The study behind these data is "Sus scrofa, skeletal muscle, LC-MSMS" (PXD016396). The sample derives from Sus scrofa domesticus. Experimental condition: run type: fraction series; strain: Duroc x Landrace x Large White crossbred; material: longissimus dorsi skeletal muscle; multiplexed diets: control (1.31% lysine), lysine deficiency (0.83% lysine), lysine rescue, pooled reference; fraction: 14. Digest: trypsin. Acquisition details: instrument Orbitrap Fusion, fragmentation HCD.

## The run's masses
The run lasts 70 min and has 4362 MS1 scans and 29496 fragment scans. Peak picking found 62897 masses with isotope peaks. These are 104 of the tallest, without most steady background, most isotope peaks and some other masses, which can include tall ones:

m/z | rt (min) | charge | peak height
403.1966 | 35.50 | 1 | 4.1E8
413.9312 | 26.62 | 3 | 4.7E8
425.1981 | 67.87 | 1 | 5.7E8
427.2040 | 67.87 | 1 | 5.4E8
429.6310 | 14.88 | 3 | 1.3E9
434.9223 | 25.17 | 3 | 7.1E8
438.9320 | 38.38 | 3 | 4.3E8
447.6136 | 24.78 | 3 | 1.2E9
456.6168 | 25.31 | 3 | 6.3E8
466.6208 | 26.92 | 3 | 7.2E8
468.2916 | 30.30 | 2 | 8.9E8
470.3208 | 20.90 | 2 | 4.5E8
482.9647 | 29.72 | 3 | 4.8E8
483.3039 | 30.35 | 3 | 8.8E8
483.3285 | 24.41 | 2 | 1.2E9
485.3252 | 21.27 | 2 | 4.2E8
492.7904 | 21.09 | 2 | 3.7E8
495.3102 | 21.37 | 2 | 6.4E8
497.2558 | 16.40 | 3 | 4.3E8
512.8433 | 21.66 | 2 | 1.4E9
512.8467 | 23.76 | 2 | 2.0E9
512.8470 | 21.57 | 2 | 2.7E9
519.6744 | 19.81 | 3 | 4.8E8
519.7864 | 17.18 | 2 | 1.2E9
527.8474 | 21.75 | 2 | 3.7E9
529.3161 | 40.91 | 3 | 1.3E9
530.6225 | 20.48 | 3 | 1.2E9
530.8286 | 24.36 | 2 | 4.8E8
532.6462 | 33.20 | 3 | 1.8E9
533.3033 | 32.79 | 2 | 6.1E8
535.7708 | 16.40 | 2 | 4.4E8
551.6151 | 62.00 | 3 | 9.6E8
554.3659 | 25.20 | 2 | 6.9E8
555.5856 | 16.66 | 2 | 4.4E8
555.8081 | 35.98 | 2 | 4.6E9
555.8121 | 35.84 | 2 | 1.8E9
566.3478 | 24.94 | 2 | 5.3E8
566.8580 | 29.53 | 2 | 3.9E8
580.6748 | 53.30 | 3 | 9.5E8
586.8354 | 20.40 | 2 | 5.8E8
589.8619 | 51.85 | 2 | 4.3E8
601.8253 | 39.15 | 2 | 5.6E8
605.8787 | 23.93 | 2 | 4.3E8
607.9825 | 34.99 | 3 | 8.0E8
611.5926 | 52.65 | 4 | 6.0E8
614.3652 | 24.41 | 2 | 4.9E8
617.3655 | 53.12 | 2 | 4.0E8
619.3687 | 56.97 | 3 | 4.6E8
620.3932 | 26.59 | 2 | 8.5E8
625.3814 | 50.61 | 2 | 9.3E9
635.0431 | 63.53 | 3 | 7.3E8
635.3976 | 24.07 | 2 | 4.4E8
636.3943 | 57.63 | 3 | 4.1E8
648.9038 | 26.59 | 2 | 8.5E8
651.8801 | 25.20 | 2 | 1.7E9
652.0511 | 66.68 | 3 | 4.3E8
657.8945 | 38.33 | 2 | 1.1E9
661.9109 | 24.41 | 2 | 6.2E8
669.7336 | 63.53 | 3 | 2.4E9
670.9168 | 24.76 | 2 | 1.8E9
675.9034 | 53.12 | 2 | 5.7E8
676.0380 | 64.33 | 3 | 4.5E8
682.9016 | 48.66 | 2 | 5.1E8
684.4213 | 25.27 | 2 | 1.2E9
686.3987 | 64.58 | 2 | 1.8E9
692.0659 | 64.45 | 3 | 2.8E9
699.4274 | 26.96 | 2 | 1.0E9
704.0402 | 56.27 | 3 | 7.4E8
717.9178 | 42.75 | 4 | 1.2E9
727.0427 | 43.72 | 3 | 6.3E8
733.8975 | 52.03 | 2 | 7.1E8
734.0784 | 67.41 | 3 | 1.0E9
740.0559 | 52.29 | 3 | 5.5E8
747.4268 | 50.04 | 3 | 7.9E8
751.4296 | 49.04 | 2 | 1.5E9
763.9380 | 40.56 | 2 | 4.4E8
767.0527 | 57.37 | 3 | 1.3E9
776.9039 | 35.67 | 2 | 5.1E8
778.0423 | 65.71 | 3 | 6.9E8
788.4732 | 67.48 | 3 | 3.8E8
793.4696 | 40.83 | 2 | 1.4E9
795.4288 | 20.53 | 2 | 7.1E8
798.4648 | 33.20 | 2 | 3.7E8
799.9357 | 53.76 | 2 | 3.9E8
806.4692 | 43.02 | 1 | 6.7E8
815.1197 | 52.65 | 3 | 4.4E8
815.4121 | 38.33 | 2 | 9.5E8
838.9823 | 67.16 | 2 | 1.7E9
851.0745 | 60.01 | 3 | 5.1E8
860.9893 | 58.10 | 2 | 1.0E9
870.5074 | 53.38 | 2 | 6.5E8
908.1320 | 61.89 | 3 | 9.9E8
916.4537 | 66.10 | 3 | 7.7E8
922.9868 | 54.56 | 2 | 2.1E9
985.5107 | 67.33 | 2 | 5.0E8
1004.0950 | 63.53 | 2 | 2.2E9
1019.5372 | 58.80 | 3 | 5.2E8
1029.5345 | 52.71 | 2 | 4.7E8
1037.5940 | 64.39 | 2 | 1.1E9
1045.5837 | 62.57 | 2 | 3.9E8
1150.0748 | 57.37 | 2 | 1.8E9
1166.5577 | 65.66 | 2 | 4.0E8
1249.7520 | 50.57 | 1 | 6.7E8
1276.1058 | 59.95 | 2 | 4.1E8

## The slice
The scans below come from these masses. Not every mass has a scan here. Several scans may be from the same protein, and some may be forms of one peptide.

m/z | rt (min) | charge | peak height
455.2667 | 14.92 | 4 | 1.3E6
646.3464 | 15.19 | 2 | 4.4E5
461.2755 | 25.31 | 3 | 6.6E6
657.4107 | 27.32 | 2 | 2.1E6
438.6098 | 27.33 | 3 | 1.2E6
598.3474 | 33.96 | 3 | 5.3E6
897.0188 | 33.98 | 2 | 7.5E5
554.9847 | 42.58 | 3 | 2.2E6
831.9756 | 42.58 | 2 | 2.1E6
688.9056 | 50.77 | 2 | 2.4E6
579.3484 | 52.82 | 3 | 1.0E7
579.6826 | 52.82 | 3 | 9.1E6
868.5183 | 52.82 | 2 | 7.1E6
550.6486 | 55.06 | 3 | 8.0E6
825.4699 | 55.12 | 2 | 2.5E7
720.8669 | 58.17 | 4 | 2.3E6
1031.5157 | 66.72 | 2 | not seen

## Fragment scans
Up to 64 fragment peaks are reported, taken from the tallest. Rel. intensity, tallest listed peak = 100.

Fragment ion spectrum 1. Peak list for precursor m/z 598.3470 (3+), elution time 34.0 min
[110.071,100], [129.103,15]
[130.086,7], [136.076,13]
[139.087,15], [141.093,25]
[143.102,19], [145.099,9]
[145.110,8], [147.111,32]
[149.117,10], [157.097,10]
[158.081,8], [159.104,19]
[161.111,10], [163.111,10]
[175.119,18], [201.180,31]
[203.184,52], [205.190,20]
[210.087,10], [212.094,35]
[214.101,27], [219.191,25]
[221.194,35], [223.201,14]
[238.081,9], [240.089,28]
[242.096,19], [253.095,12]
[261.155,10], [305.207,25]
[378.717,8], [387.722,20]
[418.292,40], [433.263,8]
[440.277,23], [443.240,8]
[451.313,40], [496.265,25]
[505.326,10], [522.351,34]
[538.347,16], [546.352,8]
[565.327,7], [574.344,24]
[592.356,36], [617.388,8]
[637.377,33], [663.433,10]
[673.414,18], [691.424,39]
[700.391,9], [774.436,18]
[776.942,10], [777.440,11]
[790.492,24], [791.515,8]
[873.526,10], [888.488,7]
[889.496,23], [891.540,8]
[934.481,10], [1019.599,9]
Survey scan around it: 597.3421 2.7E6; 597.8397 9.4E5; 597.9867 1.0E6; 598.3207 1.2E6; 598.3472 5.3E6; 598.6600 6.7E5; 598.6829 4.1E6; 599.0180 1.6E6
Candidates:
- [iTRAQ8plex]-LSSVVTQHDAK[iTRAQ8plex] - 99%
Peak identities:
110.071  H immonium
378.717  y4-H2O^2
387.722  y4^2
418.292  b1
443.240  y5-NH3^2
451.313  y1
505.326  b2
522.351  y2
574.344  b3-H2O
592.356  b3
637.377  y3
663.433  a4
673.414  b4-H2O
691.424  b4
774.436  y4
790.492  b5
873.526  b6-H2O
891.540  b6
1019.599  b7

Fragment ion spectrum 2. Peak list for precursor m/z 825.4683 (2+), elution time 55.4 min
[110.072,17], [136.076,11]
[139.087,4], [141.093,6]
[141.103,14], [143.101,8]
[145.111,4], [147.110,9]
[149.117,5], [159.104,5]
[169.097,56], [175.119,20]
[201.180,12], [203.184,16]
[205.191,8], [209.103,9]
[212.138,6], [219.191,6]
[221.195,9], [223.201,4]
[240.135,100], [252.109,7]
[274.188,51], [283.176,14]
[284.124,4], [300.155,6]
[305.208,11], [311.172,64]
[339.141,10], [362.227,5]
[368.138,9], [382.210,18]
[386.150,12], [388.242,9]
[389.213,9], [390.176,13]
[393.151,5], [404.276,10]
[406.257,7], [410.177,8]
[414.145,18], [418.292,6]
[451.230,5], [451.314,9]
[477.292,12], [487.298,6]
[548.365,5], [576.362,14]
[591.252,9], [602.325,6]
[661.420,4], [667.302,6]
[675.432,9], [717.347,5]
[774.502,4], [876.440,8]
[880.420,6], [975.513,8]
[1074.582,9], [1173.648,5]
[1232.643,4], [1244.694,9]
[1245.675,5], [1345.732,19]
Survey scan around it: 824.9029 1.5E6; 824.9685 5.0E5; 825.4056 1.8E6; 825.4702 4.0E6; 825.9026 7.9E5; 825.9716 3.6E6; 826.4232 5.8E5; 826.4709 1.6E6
Candidates:
- [iTRAQ8plex]-TAVVVGTITDDVR - 99%
Peak identities:
175.119  y1
274.188  y2
389.213  y3
406.257  b1
477.292  b2
548.365  a3
576.362  b3
675.432  b4
774.502  b5
876.440  y8
975.513  y9
1074.582  y10
1173.648  y11
1244.694  y12

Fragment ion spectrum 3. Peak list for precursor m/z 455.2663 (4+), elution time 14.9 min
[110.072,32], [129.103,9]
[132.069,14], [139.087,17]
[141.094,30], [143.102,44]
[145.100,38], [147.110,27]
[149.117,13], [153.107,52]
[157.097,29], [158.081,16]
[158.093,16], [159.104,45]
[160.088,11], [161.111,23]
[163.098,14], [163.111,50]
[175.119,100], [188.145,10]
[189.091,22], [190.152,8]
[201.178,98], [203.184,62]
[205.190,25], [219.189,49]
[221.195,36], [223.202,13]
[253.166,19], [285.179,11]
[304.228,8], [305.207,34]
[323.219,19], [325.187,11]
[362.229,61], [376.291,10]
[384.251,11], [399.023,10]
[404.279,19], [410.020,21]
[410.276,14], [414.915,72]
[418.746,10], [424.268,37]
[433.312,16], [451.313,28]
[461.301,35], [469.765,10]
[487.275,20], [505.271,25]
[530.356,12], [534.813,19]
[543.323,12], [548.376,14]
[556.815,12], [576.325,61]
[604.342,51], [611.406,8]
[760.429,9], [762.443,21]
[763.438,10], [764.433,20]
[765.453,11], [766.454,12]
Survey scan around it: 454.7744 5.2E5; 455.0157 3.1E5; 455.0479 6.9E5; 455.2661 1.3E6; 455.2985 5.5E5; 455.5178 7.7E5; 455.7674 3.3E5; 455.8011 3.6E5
Candidates:
- [iTRAQ8plex]-GVDIRHNK[iTRAQ8plex]DR - 98%
Peak identities:
110.072  H immonium
158.093  y1-NH3
175.119  y1
325.187  y5^3
362.229  b1
414.915  y7^3
418.746  y4^2
433.312  a2
461.301  b2
487.275  y5^2
556.815  y6-NH3^2
576.325  b3

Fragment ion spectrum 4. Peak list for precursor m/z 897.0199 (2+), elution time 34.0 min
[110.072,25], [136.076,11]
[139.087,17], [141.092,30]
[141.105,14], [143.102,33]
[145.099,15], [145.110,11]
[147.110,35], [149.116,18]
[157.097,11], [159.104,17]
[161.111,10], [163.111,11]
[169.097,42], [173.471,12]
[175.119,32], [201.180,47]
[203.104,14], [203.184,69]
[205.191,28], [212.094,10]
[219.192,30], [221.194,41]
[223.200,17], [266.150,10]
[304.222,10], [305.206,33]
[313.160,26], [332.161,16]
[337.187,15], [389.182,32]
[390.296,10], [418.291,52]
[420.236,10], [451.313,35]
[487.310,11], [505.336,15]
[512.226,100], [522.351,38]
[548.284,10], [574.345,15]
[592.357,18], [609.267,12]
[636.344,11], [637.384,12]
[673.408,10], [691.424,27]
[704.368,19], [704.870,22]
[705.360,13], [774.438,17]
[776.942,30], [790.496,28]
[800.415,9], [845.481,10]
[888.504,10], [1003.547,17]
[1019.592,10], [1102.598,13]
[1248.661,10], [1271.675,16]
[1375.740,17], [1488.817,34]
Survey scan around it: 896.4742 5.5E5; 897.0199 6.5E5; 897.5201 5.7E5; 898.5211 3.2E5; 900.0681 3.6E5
The same neutral mass as scan 1, at another charge and at about the same time. Recurring here: scan 1's b3, b4, b5, b7, y1, y2, y3 and y4.
Candidates:
- [iTRAQ8plex]-LSSVVTQHDAK[iTRAQ8plex] - 99%
Peak identities:
110.072  H immonium
390.296  a1
418.291  b1
451.313  y1
487.310  b2-H2O
505.336  b2
522.351  y2
574.345  b3-H2O
592.357  b3
636.344  b9^2
637.384  y3
673.408  b4-H2O
691.424  b4
774.438  y4
790.496  b5
888.504  precursor-NH3^2
1003.547  y6
1019.592  b7
1102.598  y7
1271.675  b9
1375.740  y10

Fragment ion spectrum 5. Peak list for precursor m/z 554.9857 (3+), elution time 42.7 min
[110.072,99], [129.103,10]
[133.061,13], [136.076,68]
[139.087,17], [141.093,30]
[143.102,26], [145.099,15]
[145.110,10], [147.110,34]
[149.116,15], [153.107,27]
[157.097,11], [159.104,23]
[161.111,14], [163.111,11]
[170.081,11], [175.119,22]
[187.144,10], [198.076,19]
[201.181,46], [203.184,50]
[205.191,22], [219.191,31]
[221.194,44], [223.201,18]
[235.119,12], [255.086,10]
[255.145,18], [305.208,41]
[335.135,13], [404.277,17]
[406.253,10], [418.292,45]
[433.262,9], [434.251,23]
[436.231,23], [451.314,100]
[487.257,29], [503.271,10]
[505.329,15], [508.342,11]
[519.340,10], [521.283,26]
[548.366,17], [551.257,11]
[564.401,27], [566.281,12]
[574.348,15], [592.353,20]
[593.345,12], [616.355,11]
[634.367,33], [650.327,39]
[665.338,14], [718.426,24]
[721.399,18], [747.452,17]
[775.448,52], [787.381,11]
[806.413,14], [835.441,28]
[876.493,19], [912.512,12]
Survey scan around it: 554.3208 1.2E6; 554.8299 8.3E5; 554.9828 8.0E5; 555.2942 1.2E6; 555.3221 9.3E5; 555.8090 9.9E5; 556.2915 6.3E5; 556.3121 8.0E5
Candidates:
- [iTRAQ8plex]-LSSENYTLK[iTRAQ8plex] - 99%
Peak identities:
136.076  Y immonium
406.253  y4-NH3^2
418.292  b1
451.314  y1
505.329  b2
564.401  y2
574.348  b3-H2O
592.353  b3
721.399  b4
835.441  b5

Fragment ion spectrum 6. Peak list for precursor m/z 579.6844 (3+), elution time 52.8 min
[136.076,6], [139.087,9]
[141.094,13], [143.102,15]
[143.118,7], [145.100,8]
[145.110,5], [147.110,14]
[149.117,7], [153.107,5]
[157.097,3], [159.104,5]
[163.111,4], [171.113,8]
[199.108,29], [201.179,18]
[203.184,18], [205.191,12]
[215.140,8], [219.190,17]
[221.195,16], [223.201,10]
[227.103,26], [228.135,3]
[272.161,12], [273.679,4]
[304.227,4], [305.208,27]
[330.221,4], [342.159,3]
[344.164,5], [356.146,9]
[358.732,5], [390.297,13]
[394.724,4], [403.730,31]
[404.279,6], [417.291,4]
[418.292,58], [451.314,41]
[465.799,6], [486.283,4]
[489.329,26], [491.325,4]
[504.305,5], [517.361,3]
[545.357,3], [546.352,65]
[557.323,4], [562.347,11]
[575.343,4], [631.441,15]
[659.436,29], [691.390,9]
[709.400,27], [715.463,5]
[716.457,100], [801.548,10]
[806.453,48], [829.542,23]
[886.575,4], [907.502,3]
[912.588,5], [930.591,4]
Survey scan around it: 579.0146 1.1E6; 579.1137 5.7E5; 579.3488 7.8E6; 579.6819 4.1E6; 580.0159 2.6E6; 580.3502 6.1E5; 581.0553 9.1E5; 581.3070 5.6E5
Candidates:
- [iTRAQ8plex]-IAGLGLTPEEK[iTRAQ8plex] selected as M+1 - 99%
Peak identities:
143.118  int GL-CO
171.113  int GL
199.108  int TP
215.140  int LT
227.103  int PE
228.135  int GLG
272.161  int GLT
356.146  int PEE
390.297  a1
394.724  y4-H2O^2
403.730  y4^2
418.292  b1
451.314  y1
489.329  b2
546.352  b3
562.347  y2-H2O
631.441  a4
659.436  b4
691.390  y3-H2O
709.400  y3
716.457  b5
801.548  a6
806.453  y4
829.542  b6
907.502  y5
912.588  b7-H2O
930.591  b7

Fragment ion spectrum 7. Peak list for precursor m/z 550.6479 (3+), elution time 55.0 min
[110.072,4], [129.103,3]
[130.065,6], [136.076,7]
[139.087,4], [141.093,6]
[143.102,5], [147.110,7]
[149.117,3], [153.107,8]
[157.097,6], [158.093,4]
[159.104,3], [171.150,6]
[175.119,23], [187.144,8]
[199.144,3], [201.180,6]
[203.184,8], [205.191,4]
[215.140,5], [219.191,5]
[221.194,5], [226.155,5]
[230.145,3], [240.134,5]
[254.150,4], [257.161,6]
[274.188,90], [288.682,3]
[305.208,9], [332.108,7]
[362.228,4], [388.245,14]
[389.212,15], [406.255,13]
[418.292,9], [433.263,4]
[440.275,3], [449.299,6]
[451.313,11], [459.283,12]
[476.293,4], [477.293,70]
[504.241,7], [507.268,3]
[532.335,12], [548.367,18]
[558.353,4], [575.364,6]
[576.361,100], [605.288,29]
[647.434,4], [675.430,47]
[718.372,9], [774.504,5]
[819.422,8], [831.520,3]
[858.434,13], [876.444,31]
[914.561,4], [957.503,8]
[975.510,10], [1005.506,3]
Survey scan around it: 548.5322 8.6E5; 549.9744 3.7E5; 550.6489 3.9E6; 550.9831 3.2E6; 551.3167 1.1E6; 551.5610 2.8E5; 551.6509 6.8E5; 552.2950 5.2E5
The same neutral mass as scan 2, in a different charge state and at about the same time. Recurring here: that scan's b3, b4, b5, y1, y2, y3, y8 and y9.
Candidates:
- [iTRAQ8plex]-TAVVVGTITDDVR - 99%
Peak identities:
129.103  int VG-CO
157.097  int VG
158.093  y1-NH3
171.150  int VV-CO
175.119  y1
187.144  int TI-CO
199.144  int VV
215.140  int TI
257.161  y2-NH3
274.188  y2
332.108  int TDD
389.212  y3
406.255  b1
449.299  a2
459.283  b2-H2O
477.293  b2
504.241  y4
548.367  a3
558.353  b3-H2O
576.361  b3
605.288  y5
675.430  b4
718.372  y6
774.504  b5
819.422  y7
831.520  b6
858.434  y8-H2O
876.444  y8
914.561  b7-H2O
957.503  y9-H2O
975.510  y9

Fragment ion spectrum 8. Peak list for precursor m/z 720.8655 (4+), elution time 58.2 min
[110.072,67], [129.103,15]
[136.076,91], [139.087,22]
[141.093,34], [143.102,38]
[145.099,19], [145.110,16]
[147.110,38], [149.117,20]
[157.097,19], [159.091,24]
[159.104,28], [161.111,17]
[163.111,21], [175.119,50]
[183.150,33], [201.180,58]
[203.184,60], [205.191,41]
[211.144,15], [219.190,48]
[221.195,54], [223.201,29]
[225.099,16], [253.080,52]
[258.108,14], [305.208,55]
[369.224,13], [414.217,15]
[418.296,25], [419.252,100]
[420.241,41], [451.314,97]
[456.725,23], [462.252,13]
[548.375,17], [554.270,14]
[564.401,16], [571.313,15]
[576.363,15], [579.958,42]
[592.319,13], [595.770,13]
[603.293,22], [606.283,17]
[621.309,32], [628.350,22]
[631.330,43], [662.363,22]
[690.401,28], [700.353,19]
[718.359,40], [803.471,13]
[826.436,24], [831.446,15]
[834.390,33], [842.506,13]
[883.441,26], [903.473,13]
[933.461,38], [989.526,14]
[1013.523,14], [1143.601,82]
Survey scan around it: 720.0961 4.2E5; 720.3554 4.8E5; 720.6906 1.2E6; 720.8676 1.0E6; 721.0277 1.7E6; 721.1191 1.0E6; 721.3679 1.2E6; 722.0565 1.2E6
Candidates:
- [iTRAQ8plex]-NPDSHGYDK[iTRAQ8plex]DPIVDLWNMR - 99%
Peak identities:
110.072  H immonium
136.076  Y immonium
159.091  W immonium
175.119  y1
419.252  b1
456.725  b6^2
579.958  b10^3
595.770  b8^2
606.283  y4
621.309  y10-NH3^2
631.330  b3
700.353  b4-H2O
718.359  b4
834.390  y6
903.473  y12^2
933.461  y7
1013.523  y14^2
1143.601  y9

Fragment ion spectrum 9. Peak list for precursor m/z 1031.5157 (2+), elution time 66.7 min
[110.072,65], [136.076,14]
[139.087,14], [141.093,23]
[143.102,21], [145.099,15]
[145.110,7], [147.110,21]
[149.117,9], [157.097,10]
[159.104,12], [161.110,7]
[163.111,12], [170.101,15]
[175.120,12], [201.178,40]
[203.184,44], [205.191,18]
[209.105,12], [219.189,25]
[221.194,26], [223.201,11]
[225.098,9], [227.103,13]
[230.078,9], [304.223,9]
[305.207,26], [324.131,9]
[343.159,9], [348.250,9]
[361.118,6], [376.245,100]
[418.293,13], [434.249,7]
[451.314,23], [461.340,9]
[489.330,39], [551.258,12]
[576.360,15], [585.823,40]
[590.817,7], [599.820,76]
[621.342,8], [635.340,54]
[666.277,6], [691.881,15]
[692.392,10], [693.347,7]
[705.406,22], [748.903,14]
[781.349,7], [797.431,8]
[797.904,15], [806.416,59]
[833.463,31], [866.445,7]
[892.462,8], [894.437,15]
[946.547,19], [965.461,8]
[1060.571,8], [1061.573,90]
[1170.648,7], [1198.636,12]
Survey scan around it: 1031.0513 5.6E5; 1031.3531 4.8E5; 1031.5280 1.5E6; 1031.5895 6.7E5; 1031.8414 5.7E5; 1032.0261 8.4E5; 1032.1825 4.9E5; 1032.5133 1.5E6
Candidates:
- [iTRAQ8plex]-AISQELDHALNDMTSL - 85%
- something unlisted - 15%
Peak identities:
110.072  H immonium
230.078  int ND
324.131  int DHA
343.159  int LND
348.250  a1
361.118  int NDM
376.245  b1
461.340  a2
489.330  b2
576.360  b3
590.817  b8-H2O^2
599.820  b8^2
635.340  b9^2
691.881  b10^2
748.903  b11^2
797.904  b12-NH3^2
806.416  b12^2
833.463  b5
946.547  b6
1061.573  b7
1198.636  b8

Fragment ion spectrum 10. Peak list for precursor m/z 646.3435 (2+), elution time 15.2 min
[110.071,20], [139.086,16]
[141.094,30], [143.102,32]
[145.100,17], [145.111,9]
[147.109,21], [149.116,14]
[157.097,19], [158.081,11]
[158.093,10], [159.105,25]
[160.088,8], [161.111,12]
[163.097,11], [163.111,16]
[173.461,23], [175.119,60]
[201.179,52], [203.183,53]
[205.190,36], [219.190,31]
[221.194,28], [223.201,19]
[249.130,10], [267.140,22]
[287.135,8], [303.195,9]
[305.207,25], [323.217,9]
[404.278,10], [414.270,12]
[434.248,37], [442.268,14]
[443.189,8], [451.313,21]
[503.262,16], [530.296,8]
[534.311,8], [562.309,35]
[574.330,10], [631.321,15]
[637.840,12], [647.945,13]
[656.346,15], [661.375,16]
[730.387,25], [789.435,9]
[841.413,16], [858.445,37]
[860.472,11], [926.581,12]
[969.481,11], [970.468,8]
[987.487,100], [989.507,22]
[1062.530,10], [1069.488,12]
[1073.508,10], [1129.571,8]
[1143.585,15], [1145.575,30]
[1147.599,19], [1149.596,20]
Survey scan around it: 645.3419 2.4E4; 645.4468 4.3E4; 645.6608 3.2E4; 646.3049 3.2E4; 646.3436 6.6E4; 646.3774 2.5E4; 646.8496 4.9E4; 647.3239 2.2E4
Candidates:
- [iTRAQ8plex]-EQVQAQER - 99%
Peak identities:
158.093  y1-NH3
175.119  y1
287.135  y2-NH3
434.248  b1
503.262  y4
534.311  a2
562.309  b2
631.321  y5
637.840  precursor-NH3^2
661.375  b3
730.387  y6
789.435  b4
841.413  y7-NH3
858.445  y7
860.472  b5

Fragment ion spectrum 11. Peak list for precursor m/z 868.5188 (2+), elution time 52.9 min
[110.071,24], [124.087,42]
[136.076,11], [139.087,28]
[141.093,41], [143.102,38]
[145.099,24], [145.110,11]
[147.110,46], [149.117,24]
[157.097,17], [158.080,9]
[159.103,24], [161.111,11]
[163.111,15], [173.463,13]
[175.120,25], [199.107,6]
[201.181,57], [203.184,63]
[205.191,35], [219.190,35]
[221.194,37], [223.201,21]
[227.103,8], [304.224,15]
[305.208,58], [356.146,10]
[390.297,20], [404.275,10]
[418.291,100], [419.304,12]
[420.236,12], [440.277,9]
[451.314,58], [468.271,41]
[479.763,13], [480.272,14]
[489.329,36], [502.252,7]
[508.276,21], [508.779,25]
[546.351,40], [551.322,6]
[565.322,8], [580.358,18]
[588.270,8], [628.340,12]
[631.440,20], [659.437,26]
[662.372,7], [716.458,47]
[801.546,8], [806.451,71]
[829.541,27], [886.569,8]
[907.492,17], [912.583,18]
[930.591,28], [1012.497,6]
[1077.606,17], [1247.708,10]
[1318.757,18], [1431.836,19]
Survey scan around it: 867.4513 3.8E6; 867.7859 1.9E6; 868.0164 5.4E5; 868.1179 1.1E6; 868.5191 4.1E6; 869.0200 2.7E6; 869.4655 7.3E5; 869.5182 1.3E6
Candidates:
- [iTRAQ8plex]-IAGLGLTPEEK[iTRAQ8plex] - 99%
Peak identities:
356.146  int PEE
390.297  a1
418.291  b1
451.314  y1
489.329  b2
546.351  b3
580.358  y2
631.440  a4
659.437  b4
716.458  b5
801.546  a6
806.451  y4
829.541  b6
907.492  y5
912.583  b7-H2O
930.591  b7
1077.606  y7
1247.708  y9
1318.757  y10

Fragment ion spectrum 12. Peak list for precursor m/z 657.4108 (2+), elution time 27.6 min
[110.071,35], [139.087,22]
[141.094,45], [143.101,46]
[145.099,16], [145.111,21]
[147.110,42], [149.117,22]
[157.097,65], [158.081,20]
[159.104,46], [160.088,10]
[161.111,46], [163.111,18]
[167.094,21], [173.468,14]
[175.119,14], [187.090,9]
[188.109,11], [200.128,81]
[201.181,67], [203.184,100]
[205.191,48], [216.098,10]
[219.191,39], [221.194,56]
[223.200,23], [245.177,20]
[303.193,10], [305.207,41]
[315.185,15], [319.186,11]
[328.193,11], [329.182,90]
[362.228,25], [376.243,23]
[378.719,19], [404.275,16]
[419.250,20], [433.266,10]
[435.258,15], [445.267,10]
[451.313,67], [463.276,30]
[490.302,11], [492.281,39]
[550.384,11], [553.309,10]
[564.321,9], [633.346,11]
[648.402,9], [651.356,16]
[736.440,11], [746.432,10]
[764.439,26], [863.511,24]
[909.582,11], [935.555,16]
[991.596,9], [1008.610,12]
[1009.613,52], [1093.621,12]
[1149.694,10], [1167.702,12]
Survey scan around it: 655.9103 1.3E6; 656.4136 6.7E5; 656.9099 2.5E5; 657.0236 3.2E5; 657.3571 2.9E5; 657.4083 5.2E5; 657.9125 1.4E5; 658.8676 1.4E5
Candidates:
- [iTRAQ8plex]-GTTSLVK[iTRAQ8plex] - 99%
Peak identities:
305.207  tag ion
362.228  b1
445.267  b2-H2O
451.313  y1
463.276  b2
550.384  y2
564.321  b3
633.346  b4-H2O
648.402  precursor-H2O^2
651.356  b4
736.440  a5
746.432  b5-H2O
764.439  b5
863.511  b6
935.555  y6-NH3

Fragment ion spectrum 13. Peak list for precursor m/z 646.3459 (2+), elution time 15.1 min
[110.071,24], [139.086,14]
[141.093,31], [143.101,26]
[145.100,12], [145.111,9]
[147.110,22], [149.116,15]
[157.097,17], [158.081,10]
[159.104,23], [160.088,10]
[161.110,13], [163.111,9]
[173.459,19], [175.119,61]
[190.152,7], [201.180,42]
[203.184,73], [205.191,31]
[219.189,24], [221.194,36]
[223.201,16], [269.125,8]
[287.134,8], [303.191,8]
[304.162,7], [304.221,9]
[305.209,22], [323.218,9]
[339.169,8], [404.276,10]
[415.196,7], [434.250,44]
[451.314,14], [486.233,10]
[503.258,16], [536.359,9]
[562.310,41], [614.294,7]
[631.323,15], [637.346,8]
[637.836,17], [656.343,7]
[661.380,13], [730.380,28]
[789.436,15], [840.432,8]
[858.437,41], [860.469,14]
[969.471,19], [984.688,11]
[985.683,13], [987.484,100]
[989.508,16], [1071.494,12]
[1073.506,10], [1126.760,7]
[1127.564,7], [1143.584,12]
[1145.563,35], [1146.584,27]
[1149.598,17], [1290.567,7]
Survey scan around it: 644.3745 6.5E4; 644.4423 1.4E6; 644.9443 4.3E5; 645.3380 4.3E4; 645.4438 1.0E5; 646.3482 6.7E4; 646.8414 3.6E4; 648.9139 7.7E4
Same precursor as scan 10 and at about the same time. Shared peaks include that scan's b3, b4, b5, y1, y4, y5, y6 and y7.
Candidates:
- [iTRAQ8plex]-EQVQAQER - 99%
Peak identities:
175.119  y1
287.134  y2-NH3
304.162  y2
305.209  tag ion
415.196  y3-NH3
434.250  b1
486.233  y4-NH3
503.258  y4
562.310  b2
614.294  y5-NH3
631.323  y5
637.346  precursor-H2O^2
637.836  precursor-NH3^2
661.380  b3
730.380  y6
789.436  b4
840.432  y7-H2O
858.437  y7
860.469  b5

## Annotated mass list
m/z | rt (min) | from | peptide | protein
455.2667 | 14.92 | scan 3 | [iTRAQ8plex]-GVDIRHNK[iTRAQ8plex]DR | RPL18
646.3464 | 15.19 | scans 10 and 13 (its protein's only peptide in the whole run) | [iTRAQ8plex]-EQVQAQER | Coronin (A0A4X1TZK1) (rests on one peptide)
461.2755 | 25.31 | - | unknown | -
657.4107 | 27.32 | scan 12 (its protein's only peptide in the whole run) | [iTRAQ8plex]-GTTSLVK[iTRAQ8plex] | CST3 (rests on one peptide)
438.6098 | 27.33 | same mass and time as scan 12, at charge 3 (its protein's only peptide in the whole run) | [iTRAQ8plex]-GTTSLVK[iTRAQ8plex] | CST3 (rests on one peptide)
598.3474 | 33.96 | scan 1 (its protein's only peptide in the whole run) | [iTRAQ8plex]-LSSVVTQHDAK[iTRAQ8plex] | FNDC5 (rests on one peptide)
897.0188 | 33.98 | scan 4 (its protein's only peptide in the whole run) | [iTRAQ8plex]-LSSVVTQHDAK[iTRAQ8plex] | FNDC5 (rests on one peptide)
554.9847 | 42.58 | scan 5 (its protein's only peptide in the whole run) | [iTRAQ8plex]-LSSENYTLK[iTRAQ8plex] | CTSD (rests on one peptide)
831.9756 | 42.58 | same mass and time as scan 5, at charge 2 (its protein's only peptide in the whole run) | [iTRAQ8plex]-LSSENYTLK[iTRAQ8plex] | CTSD (rests on one peptide)
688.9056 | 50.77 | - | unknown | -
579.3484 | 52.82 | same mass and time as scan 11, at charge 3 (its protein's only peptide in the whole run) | [iTRAQ8plex]-IAGLGLTPEEK[iTRAQ8plex] | AIFM1 (rests on one peptide)
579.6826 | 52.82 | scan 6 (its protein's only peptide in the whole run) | [iTRAQ8plex]-IAGLGLTPEEK[iTRAQ8plex] selected as M+1 | AIFM1 (rests on one peptide)
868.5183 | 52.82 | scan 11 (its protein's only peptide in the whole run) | [iTRAQ8plex]-IAGLGLTPEEK[iTRAQ8plex] | AIFM1 (rests on one peptide)
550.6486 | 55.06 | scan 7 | [iTRAQ8plex]-TAVVVGTITDDVR | RPL18
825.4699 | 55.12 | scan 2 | [iTRAQ8plex]-TAVVVGTITDDVR | RPL18
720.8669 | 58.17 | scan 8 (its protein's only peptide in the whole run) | [iTRAQ8plex]-NPDSHGYDK[iTRAQ8plex]DPIVDLWNMR | NDUFB11 (rests on one peptide)
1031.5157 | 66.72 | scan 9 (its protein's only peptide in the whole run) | [iTRAQ8plex]-AISQELDHALNDMTSL | TPM4 (rests on one peptide)

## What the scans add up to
- Scans 2, 3 and 7: 2 peptides of Large ribosomal subunit protein eL18 (RPL18, Q95342). These scans cover residues 9-18 and 86-98 of its 195 residues.